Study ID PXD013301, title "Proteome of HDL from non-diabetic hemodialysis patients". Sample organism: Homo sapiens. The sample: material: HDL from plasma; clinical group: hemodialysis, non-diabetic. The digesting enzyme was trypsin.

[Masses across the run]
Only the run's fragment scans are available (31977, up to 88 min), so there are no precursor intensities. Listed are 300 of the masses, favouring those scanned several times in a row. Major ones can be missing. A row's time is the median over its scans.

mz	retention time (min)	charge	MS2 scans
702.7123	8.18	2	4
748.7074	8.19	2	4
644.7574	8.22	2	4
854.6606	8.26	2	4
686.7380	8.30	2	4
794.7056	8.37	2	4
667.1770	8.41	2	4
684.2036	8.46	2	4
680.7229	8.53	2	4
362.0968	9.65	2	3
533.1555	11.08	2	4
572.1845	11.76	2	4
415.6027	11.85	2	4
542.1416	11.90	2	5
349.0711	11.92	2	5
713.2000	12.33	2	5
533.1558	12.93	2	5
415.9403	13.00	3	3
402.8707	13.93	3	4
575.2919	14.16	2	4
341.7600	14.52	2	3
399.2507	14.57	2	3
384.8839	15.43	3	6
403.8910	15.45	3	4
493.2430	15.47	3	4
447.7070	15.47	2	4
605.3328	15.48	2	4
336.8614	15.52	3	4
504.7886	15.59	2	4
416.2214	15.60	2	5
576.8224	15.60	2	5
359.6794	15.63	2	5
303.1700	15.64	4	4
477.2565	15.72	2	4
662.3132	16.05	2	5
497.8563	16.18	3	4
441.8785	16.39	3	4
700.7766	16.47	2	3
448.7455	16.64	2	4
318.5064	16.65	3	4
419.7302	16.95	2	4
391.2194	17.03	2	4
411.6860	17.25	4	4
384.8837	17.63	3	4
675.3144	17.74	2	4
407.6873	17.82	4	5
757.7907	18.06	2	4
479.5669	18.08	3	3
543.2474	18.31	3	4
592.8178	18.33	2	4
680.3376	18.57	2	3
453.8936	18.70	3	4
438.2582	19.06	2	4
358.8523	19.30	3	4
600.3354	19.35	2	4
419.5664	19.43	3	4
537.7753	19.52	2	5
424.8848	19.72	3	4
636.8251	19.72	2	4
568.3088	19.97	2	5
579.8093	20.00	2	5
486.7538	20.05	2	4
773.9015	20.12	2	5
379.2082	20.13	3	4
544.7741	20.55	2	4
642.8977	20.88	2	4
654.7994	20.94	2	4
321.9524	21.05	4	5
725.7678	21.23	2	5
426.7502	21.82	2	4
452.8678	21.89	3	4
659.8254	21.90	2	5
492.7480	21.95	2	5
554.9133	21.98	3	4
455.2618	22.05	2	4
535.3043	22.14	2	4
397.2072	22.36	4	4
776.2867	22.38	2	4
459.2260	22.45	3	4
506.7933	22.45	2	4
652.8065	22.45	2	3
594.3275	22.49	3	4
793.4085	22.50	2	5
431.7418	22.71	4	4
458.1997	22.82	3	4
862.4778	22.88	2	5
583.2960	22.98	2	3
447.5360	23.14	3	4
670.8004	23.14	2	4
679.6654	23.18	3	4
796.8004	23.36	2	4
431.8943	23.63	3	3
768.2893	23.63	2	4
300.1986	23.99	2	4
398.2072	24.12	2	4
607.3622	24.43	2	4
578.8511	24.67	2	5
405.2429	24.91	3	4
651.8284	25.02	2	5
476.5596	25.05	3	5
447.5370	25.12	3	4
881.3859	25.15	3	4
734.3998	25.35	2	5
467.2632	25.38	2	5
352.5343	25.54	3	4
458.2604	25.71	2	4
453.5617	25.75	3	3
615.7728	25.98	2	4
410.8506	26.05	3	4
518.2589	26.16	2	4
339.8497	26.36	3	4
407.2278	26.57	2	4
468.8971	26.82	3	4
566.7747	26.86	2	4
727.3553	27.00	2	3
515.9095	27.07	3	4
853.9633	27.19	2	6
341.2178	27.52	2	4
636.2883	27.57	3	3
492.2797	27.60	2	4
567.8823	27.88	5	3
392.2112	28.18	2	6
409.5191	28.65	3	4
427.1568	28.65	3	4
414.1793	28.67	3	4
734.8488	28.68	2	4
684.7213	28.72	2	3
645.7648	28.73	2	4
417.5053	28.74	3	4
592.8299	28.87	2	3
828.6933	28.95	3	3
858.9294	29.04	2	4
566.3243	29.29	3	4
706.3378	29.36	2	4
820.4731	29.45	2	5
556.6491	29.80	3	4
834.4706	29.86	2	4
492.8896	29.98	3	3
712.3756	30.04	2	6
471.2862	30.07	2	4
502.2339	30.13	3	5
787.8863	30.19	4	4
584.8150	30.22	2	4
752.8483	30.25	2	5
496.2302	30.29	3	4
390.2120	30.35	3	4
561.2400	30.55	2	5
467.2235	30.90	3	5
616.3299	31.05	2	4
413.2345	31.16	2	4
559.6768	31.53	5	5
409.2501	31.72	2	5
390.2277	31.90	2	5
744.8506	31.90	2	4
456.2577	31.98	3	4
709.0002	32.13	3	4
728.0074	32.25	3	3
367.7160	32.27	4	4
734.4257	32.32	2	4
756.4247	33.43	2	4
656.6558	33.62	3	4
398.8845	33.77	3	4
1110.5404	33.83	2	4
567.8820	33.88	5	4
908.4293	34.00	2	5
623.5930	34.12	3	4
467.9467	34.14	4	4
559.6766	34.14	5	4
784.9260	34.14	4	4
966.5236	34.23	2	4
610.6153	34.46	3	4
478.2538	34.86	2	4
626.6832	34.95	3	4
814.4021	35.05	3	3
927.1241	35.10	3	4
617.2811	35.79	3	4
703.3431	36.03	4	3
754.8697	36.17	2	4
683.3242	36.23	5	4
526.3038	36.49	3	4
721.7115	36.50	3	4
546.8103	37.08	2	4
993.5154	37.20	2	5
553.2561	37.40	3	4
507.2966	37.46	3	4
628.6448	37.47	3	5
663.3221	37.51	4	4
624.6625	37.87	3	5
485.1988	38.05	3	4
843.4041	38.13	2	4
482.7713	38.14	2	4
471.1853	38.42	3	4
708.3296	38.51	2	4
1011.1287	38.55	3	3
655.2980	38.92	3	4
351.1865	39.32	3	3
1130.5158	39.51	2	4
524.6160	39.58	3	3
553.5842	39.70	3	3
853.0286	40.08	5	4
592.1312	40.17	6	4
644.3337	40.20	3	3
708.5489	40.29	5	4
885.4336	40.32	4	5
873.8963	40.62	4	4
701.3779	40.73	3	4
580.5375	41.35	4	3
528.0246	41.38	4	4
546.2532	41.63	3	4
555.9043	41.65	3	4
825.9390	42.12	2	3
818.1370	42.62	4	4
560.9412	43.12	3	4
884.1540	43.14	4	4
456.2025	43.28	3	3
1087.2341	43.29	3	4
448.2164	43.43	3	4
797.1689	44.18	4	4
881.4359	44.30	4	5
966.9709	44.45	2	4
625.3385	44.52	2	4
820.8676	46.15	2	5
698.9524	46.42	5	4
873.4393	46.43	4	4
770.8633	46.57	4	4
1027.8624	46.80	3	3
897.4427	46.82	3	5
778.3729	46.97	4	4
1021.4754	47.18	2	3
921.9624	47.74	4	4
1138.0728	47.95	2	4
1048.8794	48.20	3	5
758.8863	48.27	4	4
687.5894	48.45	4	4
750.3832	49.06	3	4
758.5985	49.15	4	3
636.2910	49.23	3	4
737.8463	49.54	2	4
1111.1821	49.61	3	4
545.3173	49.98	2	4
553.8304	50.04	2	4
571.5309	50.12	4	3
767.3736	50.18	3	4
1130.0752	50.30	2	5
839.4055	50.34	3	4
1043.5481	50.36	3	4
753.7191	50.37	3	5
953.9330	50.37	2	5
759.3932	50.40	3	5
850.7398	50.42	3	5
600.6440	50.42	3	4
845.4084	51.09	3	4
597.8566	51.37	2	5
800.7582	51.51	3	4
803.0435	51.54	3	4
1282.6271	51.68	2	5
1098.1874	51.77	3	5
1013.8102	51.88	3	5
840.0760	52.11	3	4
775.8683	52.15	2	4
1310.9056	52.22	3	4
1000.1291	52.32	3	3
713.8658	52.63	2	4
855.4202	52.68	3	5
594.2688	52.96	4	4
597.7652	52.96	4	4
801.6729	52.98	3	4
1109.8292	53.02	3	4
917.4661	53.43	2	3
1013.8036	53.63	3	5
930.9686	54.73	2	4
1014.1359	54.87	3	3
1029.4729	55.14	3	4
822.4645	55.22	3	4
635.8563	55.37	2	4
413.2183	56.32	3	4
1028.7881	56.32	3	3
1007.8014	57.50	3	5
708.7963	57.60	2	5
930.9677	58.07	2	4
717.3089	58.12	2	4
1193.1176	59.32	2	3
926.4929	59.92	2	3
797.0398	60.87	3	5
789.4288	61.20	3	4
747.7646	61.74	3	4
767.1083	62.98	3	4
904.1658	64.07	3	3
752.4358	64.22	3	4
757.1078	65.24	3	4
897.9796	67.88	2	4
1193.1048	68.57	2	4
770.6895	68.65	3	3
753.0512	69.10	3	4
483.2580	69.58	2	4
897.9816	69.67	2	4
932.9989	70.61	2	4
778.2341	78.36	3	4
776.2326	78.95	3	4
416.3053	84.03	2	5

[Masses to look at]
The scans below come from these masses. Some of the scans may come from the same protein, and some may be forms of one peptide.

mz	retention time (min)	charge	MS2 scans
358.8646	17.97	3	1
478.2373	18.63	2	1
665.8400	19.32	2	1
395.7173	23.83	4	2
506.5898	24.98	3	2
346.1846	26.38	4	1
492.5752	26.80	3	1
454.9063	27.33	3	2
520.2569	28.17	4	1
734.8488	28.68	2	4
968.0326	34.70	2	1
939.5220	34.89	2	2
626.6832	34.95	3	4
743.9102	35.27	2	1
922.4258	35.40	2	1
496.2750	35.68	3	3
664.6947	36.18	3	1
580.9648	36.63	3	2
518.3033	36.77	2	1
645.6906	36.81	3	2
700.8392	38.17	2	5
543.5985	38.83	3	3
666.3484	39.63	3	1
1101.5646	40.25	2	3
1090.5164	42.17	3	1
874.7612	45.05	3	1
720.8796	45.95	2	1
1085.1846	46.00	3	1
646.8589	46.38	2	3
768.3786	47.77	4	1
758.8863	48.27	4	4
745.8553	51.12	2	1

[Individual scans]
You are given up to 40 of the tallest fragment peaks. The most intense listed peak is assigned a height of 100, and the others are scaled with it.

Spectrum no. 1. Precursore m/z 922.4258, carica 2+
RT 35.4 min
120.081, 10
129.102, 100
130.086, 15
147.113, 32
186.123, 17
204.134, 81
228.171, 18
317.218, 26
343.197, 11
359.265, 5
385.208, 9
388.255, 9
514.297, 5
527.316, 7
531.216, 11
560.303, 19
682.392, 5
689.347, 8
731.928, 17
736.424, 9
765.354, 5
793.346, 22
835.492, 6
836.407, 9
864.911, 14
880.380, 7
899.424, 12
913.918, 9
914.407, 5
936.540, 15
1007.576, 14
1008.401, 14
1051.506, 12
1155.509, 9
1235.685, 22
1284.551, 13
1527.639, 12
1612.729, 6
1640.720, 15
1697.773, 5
Best match: DSGRDYVSQFEGS[Formyl]ALGK, 90%
Assignments: y1 147.113, y2 204.134, y3 317.218, y4 388.255, y6 560.303, y7 689.347, y8 836.407, y10 1051.506, y16^2+ 864.911, b5 531.216, b7 793.346, b8 880.380, b10 1155.509, b11 1284.551, b14 1527.639, b15 1640.720, y1-H2O 129.102, y1-NH3 130.086, y2-H2O 186.123, a7 765.354, a15 1612.729, precursor-NH3^2+ 913.918, imm F 120.081

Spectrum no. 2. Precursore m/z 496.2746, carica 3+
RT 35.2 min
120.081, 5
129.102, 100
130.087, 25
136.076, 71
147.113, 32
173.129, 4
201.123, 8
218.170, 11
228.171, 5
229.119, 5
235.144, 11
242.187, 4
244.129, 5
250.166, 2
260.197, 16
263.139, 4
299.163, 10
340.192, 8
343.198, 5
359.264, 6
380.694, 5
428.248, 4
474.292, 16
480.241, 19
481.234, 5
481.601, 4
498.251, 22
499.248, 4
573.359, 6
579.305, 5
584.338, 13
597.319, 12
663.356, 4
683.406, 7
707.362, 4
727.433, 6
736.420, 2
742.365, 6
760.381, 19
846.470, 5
Best match: VKDLATVYVDVLK with an aluminium ion in place of three protons (+23.958 Da) (unlocalised), 90%
Assignments: y1 147.113, y2 260.197, y3 359.264, y4 498.251, y5 597.319, y5^2+ 299.163, y6 760.381, y6^2+ 380.694, b2 228.171, b3 343.198, b7 727.433, y1-H2O 129.102, y1-NH3 130.087, y2-H2O 242.187, y4-H2O 480.241, y5-H2O 579.305, y6-H2O 742.365, TV-CO internal 173.129, TV internal 201.123, DL internal 229.119, VY-CO internal 235.144, KD internal 244.129, VY internal 263.139, KDLA internal 428.248, imm Y 136.076

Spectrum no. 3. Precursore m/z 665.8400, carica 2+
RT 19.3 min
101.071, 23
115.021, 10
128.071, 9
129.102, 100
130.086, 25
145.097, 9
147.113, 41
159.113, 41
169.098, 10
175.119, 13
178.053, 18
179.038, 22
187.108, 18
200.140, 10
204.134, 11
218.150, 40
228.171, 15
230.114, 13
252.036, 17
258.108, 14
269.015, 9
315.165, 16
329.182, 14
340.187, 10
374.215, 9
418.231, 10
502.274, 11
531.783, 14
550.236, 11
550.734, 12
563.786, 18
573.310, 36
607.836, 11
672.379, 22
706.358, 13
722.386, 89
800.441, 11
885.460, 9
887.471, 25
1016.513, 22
Best match: SVQESQVAQQAR, 99%
Assignments: y1 175.119, y3 374.215, y4 502.274, y5 573.310, y6 672.379, y7 800.441, y8 887.471, y9 1016.513, b2 187.108, b3 315.165, y10-H2O^2+ 563.786, b2-H2O 169.098, a2 159.113, imm Q 101.071

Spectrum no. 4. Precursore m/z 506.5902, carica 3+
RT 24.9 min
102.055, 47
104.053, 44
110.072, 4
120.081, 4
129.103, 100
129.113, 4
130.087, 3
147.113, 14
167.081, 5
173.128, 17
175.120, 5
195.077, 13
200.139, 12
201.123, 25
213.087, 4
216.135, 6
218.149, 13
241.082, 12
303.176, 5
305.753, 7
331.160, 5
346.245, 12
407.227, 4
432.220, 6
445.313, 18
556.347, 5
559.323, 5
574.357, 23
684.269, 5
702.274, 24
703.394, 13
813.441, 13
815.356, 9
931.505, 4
Best match: [Gln->pyro-Glu]-QEMSKDLEEVKAK, 99%
Assignments: y1 147.113, y2 218.149, y3 346.245, y4 445.313, y5 574.357, y6 703.394, y8 931.505, b2 241.082, b6 702.274, b7 815.356, y1-H2O 129.103, y1-NH3 130.087, y2-H2O 200.139, y2-NH3 201.123, y5-H2O 556.347, b6-H2O 684.269, a2 213.087, SK internal 216.135, SKD internal 331.160, imm E 102.055, imm M 104.053

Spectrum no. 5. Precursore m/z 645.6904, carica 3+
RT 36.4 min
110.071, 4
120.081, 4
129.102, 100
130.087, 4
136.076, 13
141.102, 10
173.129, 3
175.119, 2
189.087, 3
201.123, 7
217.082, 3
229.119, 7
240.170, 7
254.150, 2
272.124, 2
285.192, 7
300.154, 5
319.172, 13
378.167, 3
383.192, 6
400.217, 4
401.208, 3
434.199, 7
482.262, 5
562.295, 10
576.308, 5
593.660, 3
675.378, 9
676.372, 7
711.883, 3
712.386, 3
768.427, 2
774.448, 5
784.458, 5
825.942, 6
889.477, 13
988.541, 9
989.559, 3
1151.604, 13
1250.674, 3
Best match: [Carbamidomethyl]-VKDLATVYVDVLKDSGR, 45% or VK[Carbamidomethyl]DLATVYVDVLKDSGR, 25% or anything else, 30%
The doubt is over which residue is modified.
Assignments for the leading candidate: y1 175.119, y3 319.172, y4 434.199, y5 562.295, y6 675.378, y7 774.448, y8 889.477, y9 988.541, y10 1151.604, y10^2+ 576.308, y11 1250.674, y12^2+ 676.372, y13^2+ 711.883, y14^2+ 768.427, y15^2+ 825.942, y16^3+ 593.660, b2 285.192, b3 400.217, b7 784.458, b3-NH3 383.192, a1 129.102, TV-CO internal 173.129, TV internal 201.123, DL internal 229.119, DLA internal 300.154, YVD internal 378.167, imm Y 136.076, y13^2+ iso1 712.386

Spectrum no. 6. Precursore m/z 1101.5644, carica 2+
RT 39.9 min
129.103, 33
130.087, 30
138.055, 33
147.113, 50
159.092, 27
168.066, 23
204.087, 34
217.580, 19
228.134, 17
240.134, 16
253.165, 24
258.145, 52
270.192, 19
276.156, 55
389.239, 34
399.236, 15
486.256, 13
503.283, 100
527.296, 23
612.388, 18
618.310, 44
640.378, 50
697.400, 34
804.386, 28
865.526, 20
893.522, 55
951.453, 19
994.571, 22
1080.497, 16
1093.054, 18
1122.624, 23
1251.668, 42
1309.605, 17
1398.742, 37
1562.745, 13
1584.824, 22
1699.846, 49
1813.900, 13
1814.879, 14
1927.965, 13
Best match: LREQLGPVTQEFWDNLEK, 99%
Assignments: y1 147.113, y2 276.156, y3 389.239, y4 503.283, y5 618.310, y6 804.386, y7 951.453, y8 1080.497, y10 1309.605, y13 1562.745, b2 270.192, b3 399.236, b4 527.296, b5 640.378, b6 697.400, b8 893.522, b9 994.571, b10 1122.624, b11 1251.668, b12 1398.742, b13 1584.824, b14 1699.846, b15 1813.900, y1-H2O 129.103, y1-NH3 130.087, y2-H2O 258.145, y4-NH3 486.256, b2-NH3 253.165, a5 612.388, a8 865.526, precursor-NH3^2+ 1093.054, NL internal 228.134, imm W 159.092

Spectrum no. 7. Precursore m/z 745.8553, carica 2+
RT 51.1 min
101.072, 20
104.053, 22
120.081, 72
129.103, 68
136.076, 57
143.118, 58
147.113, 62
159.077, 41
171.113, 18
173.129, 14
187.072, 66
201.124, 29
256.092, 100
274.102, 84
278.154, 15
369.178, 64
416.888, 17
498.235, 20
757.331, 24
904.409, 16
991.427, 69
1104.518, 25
Best match: DASLLSFMQGYMK, 99%
Assignments: y1 147.113, y2 278.154, y4 498.235, y6 757.331, y7 904.409, y8 991.427, y9 1104.518, b2 187.072, b3 274.102, y1-H2O 129.103, b3-H2O 256.092, b4-H2O 369.178, a2 159.077, SL-CO internal 173.129, SL internal 201.124, imm Q 101.072, imm M 104.053, imm F 120.081, imm Y 136.076

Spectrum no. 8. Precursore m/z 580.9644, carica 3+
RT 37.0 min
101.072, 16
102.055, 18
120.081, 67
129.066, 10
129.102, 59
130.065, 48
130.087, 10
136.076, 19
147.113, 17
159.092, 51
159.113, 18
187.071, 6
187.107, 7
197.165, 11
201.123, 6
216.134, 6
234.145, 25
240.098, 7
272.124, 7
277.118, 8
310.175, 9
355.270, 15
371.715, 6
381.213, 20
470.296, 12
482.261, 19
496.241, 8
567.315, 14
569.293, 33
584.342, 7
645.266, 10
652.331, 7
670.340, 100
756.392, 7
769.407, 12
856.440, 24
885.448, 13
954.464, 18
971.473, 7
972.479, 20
Best match: KLLDNWDSVTSTFSK, 99%
Assignments: y1 147.113, y2 234.145, y3 381.213, y4 482.261, y5 569.293, y6 670.340, y7 769.407, y8 856.440, y9 971.473, b3 355.270, b4 470.296, b5 584.342, b7 885.448, b8 972.479, y1-H2O 129.102, y1-NH3 130.087, y2-H2O 216.134, y6-H2O 652.331, b5-NH3 567.315, b8-H2O 954.464, SV-CO internal 159.113, SV internal 187.107, VT internal 201.123, imm F 120.081, imm W 159.092

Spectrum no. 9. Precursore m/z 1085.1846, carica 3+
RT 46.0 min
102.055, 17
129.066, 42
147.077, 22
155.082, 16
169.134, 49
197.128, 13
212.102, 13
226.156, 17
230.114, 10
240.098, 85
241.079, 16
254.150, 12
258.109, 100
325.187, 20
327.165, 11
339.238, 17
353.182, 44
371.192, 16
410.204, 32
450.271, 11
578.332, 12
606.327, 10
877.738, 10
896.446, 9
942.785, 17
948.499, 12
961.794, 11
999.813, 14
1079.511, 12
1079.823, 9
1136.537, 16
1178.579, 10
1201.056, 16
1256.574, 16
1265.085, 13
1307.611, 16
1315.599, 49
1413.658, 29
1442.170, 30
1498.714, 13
Best match: EQLGPVTQEFW[Dioxidation]DNLEKETEGLRQEMSK, 40% or anything else, 60%
Assignments: y8 948.499, y10 1178.579, y11 1307.611, y15^2+ 896.446, y18^2+ 1136.537, y19^2+ 1201.056, y20^2+ 1265.085, y21^2+ 1315.599, y23^2+ 1413.658, y24^2+ 1442.170, y25^2+ 1498.714, b2 258.109, b3 371.192, y20-NH3^2+ 1256.574, b2-H2O 240.098, b2-NH3 241.079, b3-H2O 353.182, b4-H2O 410.204, b6-H2O 606.327, a1 102.055, a2 230.114, precursor-NH3^3+ 1079.511, GP internal 155.082, PV-CO internal 169.134, PV internal 197.128, GPV internal 254.150

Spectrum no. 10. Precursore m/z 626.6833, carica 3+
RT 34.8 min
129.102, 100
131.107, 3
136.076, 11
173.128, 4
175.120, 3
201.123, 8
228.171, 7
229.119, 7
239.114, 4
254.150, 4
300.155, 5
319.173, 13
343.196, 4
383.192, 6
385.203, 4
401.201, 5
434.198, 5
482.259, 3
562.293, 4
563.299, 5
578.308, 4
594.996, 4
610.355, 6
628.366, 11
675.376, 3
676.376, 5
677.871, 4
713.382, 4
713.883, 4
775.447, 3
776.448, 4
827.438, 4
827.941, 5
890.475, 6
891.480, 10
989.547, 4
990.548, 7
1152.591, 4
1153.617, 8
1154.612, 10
Best match: VKDLATVYVDVLKDSGR, 99%
Assignments: y1 175.120, y3 319.173, y4 434.198, y5 562.293, y6 675.376, y12^2+ 676.376, b2 228.171, b3 343.196, b6 628.366, b6-H2O 610.355, DLA internal 300.155, DLAT internal 401.201, imm Y 136.076

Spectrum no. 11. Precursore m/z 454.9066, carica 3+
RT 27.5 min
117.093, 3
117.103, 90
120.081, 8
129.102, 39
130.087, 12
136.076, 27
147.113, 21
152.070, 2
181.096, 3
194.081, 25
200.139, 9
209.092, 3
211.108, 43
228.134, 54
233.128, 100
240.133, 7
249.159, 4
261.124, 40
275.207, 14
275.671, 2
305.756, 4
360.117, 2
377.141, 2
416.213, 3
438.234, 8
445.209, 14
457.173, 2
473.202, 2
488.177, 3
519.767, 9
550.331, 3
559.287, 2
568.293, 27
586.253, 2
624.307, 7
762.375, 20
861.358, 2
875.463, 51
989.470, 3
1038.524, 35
Best match: VQPYLD[Dehydrated]DFQKK, 45% or VQPYLDD[Dehydrated]FQKK, 45%
The doubt is over which residue is modified.
Assignments for the leading candidate: y1 147.113, y2 275.207, y4 550.331, y4^2+ 275.671, y6 762.375, y7 875.463, y7^2+ 438.234, y8 1038.524, y8^2+ 519.767, y9^2+ 568.293, b2 228.134, y1-H2O 129.102, y1-NH3 130.087, y9-H2O^2+ 559.287, b2-NH3 211.108, a2 200.139, PY-CO internal 233.128, PY internal 261.124, D[Dehydrated]DF internal 360.117, LD[Dehydrated]DF internal 473.202, D[Dehydrated]DFQ internal 488.177, PYLD[Dehydrated]D internal 586.253, imm F 120.081, imm Y 136.076

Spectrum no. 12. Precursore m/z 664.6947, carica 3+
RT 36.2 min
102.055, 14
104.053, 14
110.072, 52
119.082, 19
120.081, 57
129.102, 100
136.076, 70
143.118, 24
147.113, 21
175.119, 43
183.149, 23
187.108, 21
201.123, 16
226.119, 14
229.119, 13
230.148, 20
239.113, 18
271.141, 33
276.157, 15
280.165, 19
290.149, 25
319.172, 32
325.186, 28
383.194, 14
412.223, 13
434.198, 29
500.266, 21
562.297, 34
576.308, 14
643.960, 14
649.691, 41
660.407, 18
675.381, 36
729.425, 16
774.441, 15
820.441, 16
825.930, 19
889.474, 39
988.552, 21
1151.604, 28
Against scan 10, the neutral mass is about 114.03 Da heavier. The peaks in common include that scan's y1, y3, y4, y5 and y6.
Best match: VK[Glutaryl]DLATVYVDVLKDSGR, 85% or anything else, 15%
Assignments: y1 175.119, y3 319.172, y4 434.198, y5 562.297, y6 675.381, y7 774.441, y8 889.474, y9 988.552, y10 1151.604, y10^2+ 576.308, y15^2+ 825.930, b3^2+ 229.119, imm Y 136.076

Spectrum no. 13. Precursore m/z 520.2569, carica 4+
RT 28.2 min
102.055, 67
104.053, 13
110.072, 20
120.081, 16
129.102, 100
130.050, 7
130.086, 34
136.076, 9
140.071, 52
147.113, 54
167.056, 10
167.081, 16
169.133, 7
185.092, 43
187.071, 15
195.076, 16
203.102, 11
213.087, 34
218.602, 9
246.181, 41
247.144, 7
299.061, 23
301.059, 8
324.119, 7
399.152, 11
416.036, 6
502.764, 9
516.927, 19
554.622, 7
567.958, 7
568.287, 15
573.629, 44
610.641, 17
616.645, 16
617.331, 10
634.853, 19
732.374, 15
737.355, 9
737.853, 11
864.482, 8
Best match: ETEGLRQEMSK[Carbamidomethyl]DLEEVK, 60% or anything else, 40%
Assignments: y1 147.113, y2 246.181, y6 732.374, y8^2+ 502.764, y9^2+ 568.287, y12^3+ 516.927, y13^3+ 554.622, y14^3+ 573.629, y15^3+ 616.645, y1-H2O 129.102, y1-NH3 130.086, b2-H2O 213.087, b4-H2O 399.152, a1 102.055, a2 203.102, EG internal 187.071, imm M 104.053

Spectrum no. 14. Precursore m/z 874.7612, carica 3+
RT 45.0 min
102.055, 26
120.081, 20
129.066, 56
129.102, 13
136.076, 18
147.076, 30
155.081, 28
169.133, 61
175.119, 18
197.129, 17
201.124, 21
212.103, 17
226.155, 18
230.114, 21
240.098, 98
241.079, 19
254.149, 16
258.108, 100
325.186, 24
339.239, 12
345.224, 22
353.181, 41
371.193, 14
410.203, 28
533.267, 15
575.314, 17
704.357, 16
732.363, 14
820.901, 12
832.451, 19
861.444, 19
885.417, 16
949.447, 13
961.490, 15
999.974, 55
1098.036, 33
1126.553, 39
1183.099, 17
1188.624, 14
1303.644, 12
Best match: EQLGPVTQEFW[Trp->Kynurenin]DNLEKETEGLR, 90%
Assignments: y1 175.119, y3 345.224, y5 575.314, y6 704.357, y7 832.451, y8 961.490, y10 1188.624, y11 1303.644, y13^2+ 820.901, y14^2+ 885.417, y15^2+ 949.447, y16^2+ 999.974, y18^2+ 1098.036, y19^2+ 1126.553, y20^2+ 1183.099, b2 258.108, b3 371.193, b2-H2O 240.098, b2-NH3 241.079, b3-H2O 353.181, b4-H2O 410.203, a1 102.055, a2 230.114, GP internal 155.081, PV-CO internal 169.133, PV internal 197.129, VT internal 201.124, GPV internal 254.149, imm F 120.081

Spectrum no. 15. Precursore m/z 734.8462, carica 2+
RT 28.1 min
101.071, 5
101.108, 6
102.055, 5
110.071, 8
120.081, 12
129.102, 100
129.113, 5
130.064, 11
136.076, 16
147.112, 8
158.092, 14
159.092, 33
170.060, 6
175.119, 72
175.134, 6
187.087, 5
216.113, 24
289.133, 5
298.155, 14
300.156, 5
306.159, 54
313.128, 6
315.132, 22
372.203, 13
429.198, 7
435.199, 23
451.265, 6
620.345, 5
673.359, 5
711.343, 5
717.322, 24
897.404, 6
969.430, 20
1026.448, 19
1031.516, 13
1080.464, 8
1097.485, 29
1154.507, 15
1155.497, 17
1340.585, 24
Best match: KWQEE[Carbamidomethyl]MELYR, 65% or anything else, 35%
Assignments: y1 175.119, y3 451.265, y5 711.343, y6 897.404, y7 1026.448, y8 1154.507, y9 1340.585, y1-NH3 158.092, b2-NH3 298.155, a1 101.108, imm Q 101.071, imm E 102.055, imm R 129.113, imm Y 136.076, imm W 159.092

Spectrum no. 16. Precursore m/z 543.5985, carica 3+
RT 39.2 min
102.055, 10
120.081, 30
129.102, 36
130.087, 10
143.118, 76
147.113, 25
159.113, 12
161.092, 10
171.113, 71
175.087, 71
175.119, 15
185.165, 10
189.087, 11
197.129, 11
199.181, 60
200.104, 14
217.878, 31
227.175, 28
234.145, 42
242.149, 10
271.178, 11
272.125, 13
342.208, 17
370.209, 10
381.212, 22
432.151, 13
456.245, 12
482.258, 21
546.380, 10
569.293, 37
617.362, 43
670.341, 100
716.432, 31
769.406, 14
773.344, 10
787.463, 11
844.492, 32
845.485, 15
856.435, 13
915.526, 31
Relative to scan 8, the neutral mass is about 112.10 Da lighter. Shared peaks include scan 8's y1, y2, y3, y4, y5, y6, y7 and y8. Shifted by that mass: scan 8's b7 to 773.344 (b6 here).
Best match: LLDNW[Oxidation]DSVTSTFSK, 75% or anything else, 25%
Assignments: y1 147.113, y2 234.145, y3 381.212, y4 482.258, y5 569.293, y6 670.341, y7 769.406, y8 856.435, b2 227.175, b4 456.245, b6 773.344, y1-H2O 129.102, y1-NH3 130.087, a2 199.181, TS-CO internal 161.092, TS internal 189.087, DNW[Oxidation] internal 432.151, imm F 120.081

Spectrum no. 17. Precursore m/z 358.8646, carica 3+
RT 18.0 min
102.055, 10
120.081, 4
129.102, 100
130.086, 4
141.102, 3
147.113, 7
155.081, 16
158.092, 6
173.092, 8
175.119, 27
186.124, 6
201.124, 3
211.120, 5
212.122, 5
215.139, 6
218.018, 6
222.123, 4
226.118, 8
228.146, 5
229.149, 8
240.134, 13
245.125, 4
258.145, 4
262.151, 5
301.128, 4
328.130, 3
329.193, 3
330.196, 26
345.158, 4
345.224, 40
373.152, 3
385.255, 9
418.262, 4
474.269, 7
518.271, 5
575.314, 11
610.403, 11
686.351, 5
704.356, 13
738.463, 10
Relative to scan 14, the neutral mass is about 1547.69 Da lighter. The peaks in common include scan 14's y1, y3, y5 and y6.
Best match: LEKETEGLR, 99%
Assignments: y1 175.119, y3 345.224, y4 474.269, y5 575.314, y6 704.356, y1-NH3 158.092, y6-H2O 686.351, a2 215.139, imm E 102.055

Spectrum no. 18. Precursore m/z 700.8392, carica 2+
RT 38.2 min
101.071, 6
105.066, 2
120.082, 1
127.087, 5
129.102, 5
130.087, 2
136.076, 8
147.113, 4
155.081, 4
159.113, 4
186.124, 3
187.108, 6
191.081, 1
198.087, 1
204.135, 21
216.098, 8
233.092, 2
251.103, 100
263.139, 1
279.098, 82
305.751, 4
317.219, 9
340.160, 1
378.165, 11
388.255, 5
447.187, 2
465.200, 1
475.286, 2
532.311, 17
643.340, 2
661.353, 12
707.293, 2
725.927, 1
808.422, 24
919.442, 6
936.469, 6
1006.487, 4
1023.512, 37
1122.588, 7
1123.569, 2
Compared with scan 1, this peptide measures about 443.17 Da lighter. Recurring here: that scan's y1, y2, y3 and y4.
Best match: DYVSQFEGSALGK, 99%
Assignments: y1 147.113, y2 204.135, y3 317.219, y4 388.255, y5 475.286, y6 532.311, y7 661.353, y8 808.422, y10 1023.512, y11 1122.588, b2 279.098, b3 378.165, b4 465.200, y1-H2O 129.102, y1-NH3 130.087, y2-H2O 186.124, y2-NH3 187.108, y7-H2O 643.340, y10-NH3 1006.487, b4-H2O 447.187, a2 251.103, SQ-H2O internal 198.087, SQ internal 216.098, YV internal 263.139, imm Q 101.071, imm F 120.082, imm Y 136.076

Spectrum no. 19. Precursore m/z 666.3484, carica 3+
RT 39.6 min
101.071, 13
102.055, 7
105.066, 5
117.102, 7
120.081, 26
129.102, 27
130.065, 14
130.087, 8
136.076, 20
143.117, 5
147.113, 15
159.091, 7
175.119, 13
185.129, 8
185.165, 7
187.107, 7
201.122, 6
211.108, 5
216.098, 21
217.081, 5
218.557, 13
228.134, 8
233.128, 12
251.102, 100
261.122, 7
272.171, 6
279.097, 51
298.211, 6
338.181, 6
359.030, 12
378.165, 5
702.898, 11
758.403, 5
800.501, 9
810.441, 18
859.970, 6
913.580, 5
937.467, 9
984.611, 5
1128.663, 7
Relative to scan 18, the neutral mass is about 596.36 Da heavier. Recurring here: scan 18's b2, b3 and y1. Shifted by that mass: that scan's y2 to 800.501 (y7 here), y3 to 913.580 (y8 here), y4 to 984.611 (y9 here), y6 to 1128.663 (y11 here).
Best match: DYVSQFEGSALGKQLNLK, 90%
Assignments: y1 147.113, y7 800.501, y8 913.580, y9 984.611, y11 1128.663, y13^2+ 702.898, y15^2+ 810.441, y16^2+ 859.970, b2 279.097, b3 378.165, y1-H2O 129.102, y1-NH3 130.087, y14-NH3^2+ 758.403, a2 251.102, AL internal 185.129, VS internal 187.107, SQ internal 216.098, LN internal 228.134, imm Q 101.071, imm E 102.055, imm F 120.081, imm Y 136.076

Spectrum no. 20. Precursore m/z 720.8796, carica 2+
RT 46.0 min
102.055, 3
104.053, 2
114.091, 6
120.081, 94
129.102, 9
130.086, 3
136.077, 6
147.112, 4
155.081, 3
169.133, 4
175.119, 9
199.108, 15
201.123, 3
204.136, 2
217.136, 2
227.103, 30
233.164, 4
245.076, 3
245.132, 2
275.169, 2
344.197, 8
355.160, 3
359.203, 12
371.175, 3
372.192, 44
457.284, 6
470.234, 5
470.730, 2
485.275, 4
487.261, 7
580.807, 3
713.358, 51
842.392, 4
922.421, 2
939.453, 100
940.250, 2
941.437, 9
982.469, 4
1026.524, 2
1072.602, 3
Best match: QIFLPEPEQPSR, 99%
Assignments: y1 175.119, y3 359.203, y4 487.261, y6 713.358, y7 842.392, y8 939.453, y8^2+ 470.234, y8-NH3 922.421, b3-NH3 372.192, b4-NH3 485.275, PE-CO internal 199.108, PE internal 227.103, PEQ internal 355.160, imm E 102.055, imm F 120.081

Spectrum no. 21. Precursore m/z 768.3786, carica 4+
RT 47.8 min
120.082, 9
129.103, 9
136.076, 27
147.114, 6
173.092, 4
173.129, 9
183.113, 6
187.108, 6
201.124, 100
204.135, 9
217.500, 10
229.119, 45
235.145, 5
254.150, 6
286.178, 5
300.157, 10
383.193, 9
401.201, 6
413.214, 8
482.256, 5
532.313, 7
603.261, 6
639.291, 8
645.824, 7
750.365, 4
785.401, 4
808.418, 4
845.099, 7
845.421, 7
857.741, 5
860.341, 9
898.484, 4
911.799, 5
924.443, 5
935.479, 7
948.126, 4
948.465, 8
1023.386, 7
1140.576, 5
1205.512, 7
Best match: DLATVYVDVLKDSGRDYVSQFEGSALGK with a potassium ion in place of a proton (+37.956 Da) (unlocalised), 40% or anything else, 60%
Assignments: y1 147.114, y2 204.135, y6 532.313, y8 808.418, y23^3+ 857.741, y25^3+ 924.443, y26^3+ 948.126, b2 229.119, b3 300.157, b4 401.201, y1-H2O 129.103, y2-NH3 187.108, b4-H2O 383.193, b5-H2O 482.256, a2 201.124, AT internal 173.092, LAT internal 286.178, imm F 120.082, imm Y 136.076, y26^3+ iso1 948.465

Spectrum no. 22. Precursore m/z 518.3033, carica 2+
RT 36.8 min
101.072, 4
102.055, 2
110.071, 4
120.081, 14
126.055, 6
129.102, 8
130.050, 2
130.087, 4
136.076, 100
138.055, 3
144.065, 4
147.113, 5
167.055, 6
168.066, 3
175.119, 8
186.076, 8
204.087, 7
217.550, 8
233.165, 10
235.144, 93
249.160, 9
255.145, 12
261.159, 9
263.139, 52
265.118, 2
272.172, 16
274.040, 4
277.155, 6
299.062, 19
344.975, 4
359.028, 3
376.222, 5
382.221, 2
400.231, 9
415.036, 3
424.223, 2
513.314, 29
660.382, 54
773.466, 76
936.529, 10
Best match: VYLFLQPR, 99%
Assignments: y1 175.119, y2 272.172, y3 400.231, y4 513.314, y5 660.382, y6 773.466, y7 936.529, b2 263.139, b3 376.222, y2-NH3 255.145, y3-H2O 382.221, a2 235.144, LF-CO internal 233.165, YL-CO internal 249.160, LF internal 261.159, YL internal 277.155, YLF internal 424.223, imm Q 101.072, imm F 120.081, imm Y 136.076

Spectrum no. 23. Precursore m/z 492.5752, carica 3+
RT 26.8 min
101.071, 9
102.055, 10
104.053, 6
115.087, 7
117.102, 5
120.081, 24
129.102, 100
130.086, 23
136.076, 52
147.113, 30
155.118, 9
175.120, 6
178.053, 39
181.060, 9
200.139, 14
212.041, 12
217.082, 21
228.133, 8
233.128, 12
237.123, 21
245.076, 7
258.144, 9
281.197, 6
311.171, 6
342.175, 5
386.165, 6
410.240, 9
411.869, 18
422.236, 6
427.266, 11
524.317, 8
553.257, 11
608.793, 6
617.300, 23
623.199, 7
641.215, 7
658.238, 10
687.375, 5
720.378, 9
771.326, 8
Best match: AKVQPYLDDFQK with an aluminium ion in place of three protons (+23.958 Da) (unlocalised), 90%
Assignments: y1 147.113, y3 422.236, b2 200.139, b4 427.266, b5 524.317, b6 687.375, y1-H2O 129.102, y1-NH3 130.086, y2-NH3 258.144, y5-H2O 658.238, y6-H2O 771.326, y6-H2O^2+ 386.165, b3-H2O 281.197, b4-NH3 410.240, imm Q 101.071, imm F 120.081, imm Y 136.076

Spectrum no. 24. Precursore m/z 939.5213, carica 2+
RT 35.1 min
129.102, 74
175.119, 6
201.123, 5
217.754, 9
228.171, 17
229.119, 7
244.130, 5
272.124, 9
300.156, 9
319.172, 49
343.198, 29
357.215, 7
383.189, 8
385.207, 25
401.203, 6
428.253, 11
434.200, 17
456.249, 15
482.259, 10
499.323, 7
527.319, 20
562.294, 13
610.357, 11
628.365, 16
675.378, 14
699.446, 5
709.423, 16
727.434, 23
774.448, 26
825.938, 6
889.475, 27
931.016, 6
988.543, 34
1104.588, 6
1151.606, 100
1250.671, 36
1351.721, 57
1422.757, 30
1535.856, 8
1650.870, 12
Same neutral mass as scan 10, at another charge and at about the same time. The peaks in common include that scan's b2, b3, b6, y1, y3, y4, y5 and y6.
Best match: VKDLATVYVDVLKDSGR, 99%
Assignments: y1 175.119, y3 319.172, y4 434.200, y5 562.294, y6 675.378, y7 774.448, y8 889.475, y9 988.543, y10 1151.606, y11 1250.671, y12 1351.721, y13 1422.757, y14 1535.856, y15 1650.870, y15^2+ 825.938, b2 228.171, b3 343.198, b5 527.319, b6 628.365, b7 727.434, b10 1104.588, b6-H2O 610.357, b7-H2O 709.423, a5 499.323, TV internal 201.123, DL internal 229.119, KD internal 244.130, DLA internal 300.156, KDL internal 357.215, DLAT internal 401.203, KDLA internal 428.253

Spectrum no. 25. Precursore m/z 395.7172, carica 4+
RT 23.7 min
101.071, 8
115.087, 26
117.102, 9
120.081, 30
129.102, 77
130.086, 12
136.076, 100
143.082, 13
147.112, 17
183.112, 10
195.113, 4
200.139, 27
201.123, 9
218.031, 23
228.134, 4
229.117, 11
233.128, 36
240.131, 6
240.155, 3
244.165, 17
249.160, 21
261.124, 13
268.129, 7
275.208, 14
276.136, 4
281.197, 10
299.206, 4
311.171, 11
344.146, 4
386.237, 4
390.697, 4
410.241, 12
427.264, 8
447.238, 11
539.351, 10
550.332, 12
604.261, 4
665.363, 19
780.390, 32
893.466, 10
Against scan 23, this peptide measures about 104.14 Da heavier. Recurring here: scan 23's b2, b4 and y1.
Best match: AKVQPYLDDFQKK, 99%
Assignments: y1 147.112, y2 275.208, y4 550.332, y5 665.363, y6 780.390, y6^2+ 390.697, y7 893.466, y7^2+ 447.238, b2 200.139, b3 299.206, b4 427.264, y1-H2O 129.102, y1-NH3 130.086, y3-NH3 386.237, b2-NH3 183.112, b3-H2O 281.197, b4-NH3 410.241, LD-CO internal 201.123, VQ internal 228.134, LD internal 229.117, PY-CO internal 233.128, PY internal 261.124, FQ internal 276.136, LDD internal 344.146, PYLDD internal 604.261, imm Q 101.071, imm F 120.081, imm Y 136.076

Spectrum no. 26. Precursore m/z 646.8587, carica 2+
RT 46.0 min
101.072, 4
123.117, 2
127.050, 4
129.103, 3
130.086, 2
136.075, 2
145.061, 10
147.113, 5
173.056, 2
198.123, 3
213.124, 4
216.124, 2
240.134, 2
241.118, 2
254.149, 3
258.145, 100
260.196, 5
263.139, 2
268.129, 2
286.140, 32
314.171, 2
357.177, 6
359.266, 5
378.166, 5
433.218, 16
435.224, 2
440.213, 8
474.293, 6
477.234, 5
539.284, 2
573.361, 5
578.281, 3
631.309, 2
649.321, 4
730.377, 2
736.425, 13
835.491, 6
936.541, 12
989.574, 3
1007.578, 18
Compared with scan 2, this peptide measures about 194.10 Da lighter. Shared peaks include that scan's y1, y2 and y3.
Best match: [Carbamidomethyl]-DLATVYVDVLK, 65% or D[Carbamidomethyl]LATVYVDVLK, 25%
The doubt is over which residue is modified.
Assignments for the leading candidate: y1 147.113, y2 260.196, y3 359.266, y4 474.293, y5 573.361, y6 736.425, y7 835.491, y8 936.541, y9 1007.578, b1 173.056, b2 286.140, b3 357.177, y1-H2O 129.103, y1-NH3 130.086, y9-H2O 989.574, b2-H2O 268.129, b4-H2O 440.213, b5-H2O 539.284, a1 145.061, a2 258.145, VY internal 263.139, VDV internal 314.171, YVD internal 378.166, ATVY internal 435.224, VYVD internal 477.234, imm Y 136.075

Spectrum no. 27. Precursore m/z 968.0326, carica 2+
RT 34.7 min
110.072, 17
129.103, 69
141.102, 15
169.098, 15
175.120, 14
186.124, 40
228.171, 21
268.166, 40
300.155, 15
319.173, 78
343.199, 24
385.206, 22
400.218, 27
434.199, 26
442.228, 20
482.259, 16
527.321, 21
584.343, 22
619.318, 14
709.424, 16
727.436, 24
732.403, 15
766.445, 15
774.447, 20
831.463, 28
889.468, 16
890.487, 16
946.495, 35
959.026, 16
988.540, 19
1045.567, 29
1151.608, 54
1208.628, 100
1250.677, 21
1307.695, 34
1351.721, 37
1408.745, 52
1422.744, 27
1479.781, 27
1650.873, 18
Compared with scan 10, this peptide measures about 57.02 Da heavier. Shared peaks include scan 10's b2, b3, y1, y3 and y4. Moved by the same mass: that scan's y5 to 619.318, y6 to 732.403.
Best match: VKDLATVYVDVLK[Carbamidomethyl]DSGR, 70% or anything else, 30%
Assignments: y1 175.120, y3 319.173, y4 434.199, y5 619.318, y6 732.403, y7 831.463, y8 946.495, y9 1045.567, y10 1208.628, y11 1307.695, y12 1408.745, y13 1479.781, b2 228.171, b3 343.199, b5 527.321, b7 727.436, b8 890.487, b7-H2O 709.424, precursor-H2O^2+ 959.026, DLA internal 300.155

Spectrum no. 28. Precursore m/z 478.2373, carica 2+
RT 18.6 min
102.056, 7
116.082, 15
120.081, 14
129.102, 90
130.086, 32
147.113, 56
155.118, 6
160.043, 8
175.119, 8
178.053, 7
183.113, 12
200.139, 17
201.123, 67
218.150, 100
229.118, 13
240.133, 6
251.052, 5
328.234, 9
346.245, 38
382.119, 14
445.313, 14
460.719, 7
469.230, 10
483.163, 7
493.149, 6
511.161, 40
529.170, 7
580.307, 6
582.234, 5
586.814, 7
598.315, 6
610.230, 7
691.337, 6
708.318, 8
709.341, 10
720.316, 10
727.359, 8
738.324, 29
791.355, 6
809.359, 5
Relative to scan 4, this peptide measures about 562.29 Da lighter. Recurring here: scan 4's y1, y2, y3 and y4.
Best match: DLEEVKAK with an aluminium ion in place of three protons (+23.958 Da); the site is not settled, 90%
Assignments: y1 147.113, y2 218.150, y3 346.245, y4 445.313, y6 727.359, b2 229.118, b3 382.119, b4 511.161, b5 610.230, b6 738.324, b7 809.359, y1-H2O 129.102, y1-NH3 130.086, y2-H2O 200.139, y3-H2O 328.234, y6-H2O 709.341, b4-H2O 493.149, b6-H2O 720.316, b7-H2O 791.355, a2 201.123, a4 483.163, a5 582.234, precursor-H2O^2+ 469.230, imm E 102.056

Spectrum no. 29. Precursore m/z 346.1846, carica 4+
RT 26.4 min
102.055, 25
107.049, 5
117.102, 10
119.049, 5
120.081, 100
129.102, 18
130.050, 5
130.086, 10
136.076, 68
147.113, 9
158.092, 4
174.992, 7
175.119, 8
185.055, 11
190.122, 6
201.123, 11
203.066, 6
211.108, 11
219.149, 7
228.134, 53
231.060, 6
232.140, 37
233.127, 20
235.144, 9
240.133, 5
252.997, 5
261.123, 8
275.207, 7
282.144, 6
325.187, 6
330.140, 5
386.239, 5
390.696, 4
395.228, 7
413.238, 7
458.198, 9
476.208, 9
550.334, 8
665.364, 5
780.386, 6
Best match: VQPYLDDFQKK at M+1, 99%
Assignments: y1 147.113, y2 275.207, y4 550.334, y5 665.364, y6 780.386, y6^2+ 390.696, b2 228.134, b3 325.187, y1-H2O 129.102, y1-NH3 130.086, y3-NH3 386.239, b2-NH3 211.108, DD-CO internal 203.066, DD internal 231.060, PY-CO internal 233.127, PY internal 261.123, imm F 120.081, imm Y 136.076

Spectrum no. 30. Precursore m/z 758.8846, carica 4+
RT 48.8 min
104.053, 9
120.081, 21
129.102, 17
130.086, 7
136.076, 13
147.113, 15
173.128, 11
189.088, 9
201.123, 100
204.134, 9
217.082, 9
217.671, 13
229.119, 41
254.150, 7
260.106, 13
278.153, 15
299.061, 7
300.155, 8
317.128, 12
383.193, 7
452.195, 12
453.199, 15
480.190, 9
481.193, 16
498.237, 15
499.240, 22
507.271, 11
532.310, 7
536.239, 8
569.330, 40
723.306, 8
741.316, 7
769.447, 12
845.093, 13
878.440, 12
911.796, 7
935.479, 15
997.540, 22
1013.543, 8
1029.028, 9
Compared with scan 18, this peptide measures about 1631.85 Da heavier. The peaks in common include scan 18's y1, y2 and y6.
Best match: DLATVYVDVLKDSGRDYVSQFEGSALGK, 90%
Assignments: y1 147.113, y2 204.134, y6 532.310, y19^2+ 1029.028, y23^3+ 845.093, y25^3+ 911.796, y26^3+ 935.479, b2 229.119, b3 300.155, y1-H2O 129.102, y1-NH3 130.086, b4-H2O 383.193, a2 201.123, imm F 120.081, imm Y 136.076

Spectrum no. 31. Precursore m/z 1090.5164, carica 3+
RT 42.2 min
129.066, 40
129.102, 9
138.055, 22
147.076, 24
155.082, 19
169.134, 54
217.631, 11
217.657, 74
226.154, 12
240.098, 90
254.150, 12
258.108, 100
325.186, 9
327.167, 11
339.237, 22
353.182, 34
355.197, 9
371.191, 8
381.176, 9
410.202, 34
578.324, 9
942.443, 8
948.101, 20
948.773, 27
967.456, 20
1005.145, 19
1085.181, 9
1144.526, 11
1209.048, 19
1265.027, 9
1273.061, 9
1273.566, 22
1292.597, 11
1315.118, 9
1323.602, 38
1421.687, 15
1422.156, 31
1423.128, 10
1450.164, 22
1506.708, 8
Best match: EQLGPVTQEFW[Dioxidation]DNLEKETEGLRQEM[Oxidation]SK, 25% or anything else, 75%
Assignments: y3 381.176, y11 1323.602, y18^2+ 1144.526, y19^2+ 1209.048, y20^2+ 1273.061, y23^2+ 1421.687, y24^2+ 1450.164, y25^2+ 1506.708, b2 258.108, b3 371.191, y1-H2O 129.102, b2-H2O 240.098, b3-H2O 353.182, b4-H2O 410.202, GP internal 155.082, GPV internal 254.150, GPVT internal 355.197, y20^2+ iso1 1273.566

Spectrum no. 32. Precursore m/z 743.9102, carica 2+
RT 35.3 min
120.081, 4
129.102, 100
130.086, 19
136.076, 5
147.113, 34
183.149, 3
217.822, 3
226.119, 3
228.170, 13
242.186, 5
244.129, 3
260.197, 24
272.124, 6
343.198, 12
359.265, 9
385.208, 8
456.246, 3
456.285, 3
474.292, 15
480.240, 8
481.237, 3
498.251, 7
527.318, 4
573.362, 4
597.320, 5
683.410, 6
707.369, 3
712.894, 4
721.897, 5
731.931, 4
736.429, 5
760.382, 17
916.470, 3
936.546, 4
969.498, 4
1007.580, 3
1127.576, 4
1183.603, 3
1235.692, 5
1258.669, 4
The same neutral mass as scan 2, at another charge and at about the same time. A modification may sit on another residue here, which would move the fragments between the two sites. Shared peaks include scan 2's b2, y1, y2 and y3.
Best match: VKDLATVYVDVLK and an aluminium ion in place of three protons (+23.958 Da), position not fixed by the fragments, 90%
Assignments: y1 147.113, y2 260.197, y3 359.265, y4 474.292, y5 573.362, y6 736.429, y8 936.546, y9 1007.580, b2 228.170, b4 480.240, y1-H2O 129.102, y1-NH3 130.086, y2-H2O 242.186, y4-H2O 456.285, imm Y 136.076

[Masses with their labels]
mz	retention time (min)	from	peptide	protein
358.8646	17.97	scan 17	LEKETEGLR	APOA1
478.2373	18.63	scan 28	DLEEVKAK, carrying an aluminium ion in place of three protons (+23.958 Da) at an undetermined site	APOA1
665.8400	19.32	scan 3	SVQESQVAQQAR	APOC3
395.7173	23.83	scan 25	AKVQPYLDDFQKK	APOA1
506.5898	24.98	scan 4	[Gln->pyro-Glu]-QEMSKDLEEVKAK	APOA1
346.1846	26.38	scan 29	VQPYLDDFQKK at M+1	APOA1
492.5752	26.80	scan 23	AKVQPYLDDFQK plus an aluminium ion in place of three protons (+23.958 Da), site not determined	APOA1
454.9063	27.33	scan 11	VQPYLD[Dehydrated]DFQKK (site uncertain)	APOA1
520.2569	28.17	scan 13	ETEGLRQEMSK[Carbamidomethyl]DLEEVK (uncertain)	APOA1, if the peptide is right
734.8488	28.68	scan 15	KWQEE[Carbamidomethyl]MELYR (uncertain)	APOA1, if the peptide is right
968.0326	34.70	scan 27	VKDLATVYVDVLK[Carbamidomethyl]DSGR (uncertain)	APOA1, if the peptide is right
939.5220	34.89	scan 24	VKDLATVYVDVLKDSGR	APOA1
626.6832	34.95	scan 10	VKDLATVYVDVLKDSGR	APOA1
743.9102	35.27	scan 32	VKDLATVYVDVLK plus an aluminium ion in place of three protons (+23.958 Da), site not determined	APOA1
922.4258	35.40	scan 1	DSGRDYVSQFEGS[Formyl]ALGK	APOA1
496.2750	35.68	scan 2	VKDLATVYVDVLK + an aluminium ion in place of three protons (+23.958 Da) (site open)	APOA1
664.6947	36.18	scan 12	VK[Glutaryl]DLATVYVDVLKDSGR	APOA1
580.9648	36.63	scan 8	KLLDNWDSVTSTFSK	APOA1
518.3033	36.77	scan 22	VYLFLQPR	ITGA2B
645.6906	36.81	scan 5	[Carbamidomethyl]-VKDLATVYVDVLKDSGR (only a guess)	APOA1, if the peptide is right
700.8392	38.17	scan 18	DYVSQFEGSALGK	APOA1
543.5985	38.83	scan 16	LLDNW[Oxidation]DSVTSTFSK (uncertain)	APOA1, if the peptide is right
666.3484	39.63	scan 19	DYVSQFEGSALGKQLNLK	APOA1
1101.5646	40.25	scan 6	LREQLGPVTQEFWDNLEK	APOA1
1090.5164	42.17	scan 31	EQLGPVTQEFW[Dioxidation]DNLEKETEGLRQEM[Oxidation]SK (only a guess)	APOA1, if the peptide is right
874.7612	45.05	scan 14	EQLGPVTQEFW[Trp->Kynurenin]DNLEKETEGLR	APOA1
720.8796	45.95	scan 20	QIFLPEPEQPSR	ITGA2B
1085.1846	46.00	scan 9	EQLGPVTQEFW[Dioxidation]DNLEKETEGLRQEMSK (only a guess)	APOA1, if the peptide is right
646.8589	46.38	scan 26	[Carbamidomethyl]-DLATVYVDVLK (site uncertain)	APOA1
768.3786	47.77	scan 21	DLATVYVDVLKDSGRDYVSQFEGSALGK, carrying a potassium ion in place of a proton (+37.956 Da) at an undetermined site (only a guess)	APOA1, if the peptide is right
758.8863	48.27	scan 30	DLATVYVDVLKDSGRDYVSQFEGSALGK	APOA1
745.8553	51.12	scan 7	DASLLSFMQGYMK	APOC3

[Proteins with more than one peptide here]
- Scans 1, 2, 4, 6, 8, 10, 11, 12, 14, 17, 18, 19, 23, 24, 25, 26, 28, 29, 30 and 32: 16 peptides of Apolipoprotein A-I (APOA1, P02647). These scans cover residues 35-131 of its 267 residues. Scans 5, 9, 13, 15, 16, 21, 27 and 31 may belong here too.
- Scans 3 and 7: 2 peptides of Apolipoprotein C-III (APOC3, P02656). These scans cover residues 25-37 and 49-60 of its 99 residues.
- Scans 20 and 22: 2 peptides of Integrin alpha-IIb (ITGA2B, P08514). These scans cover residues 359-366 and 891-902 of its 1039 residues.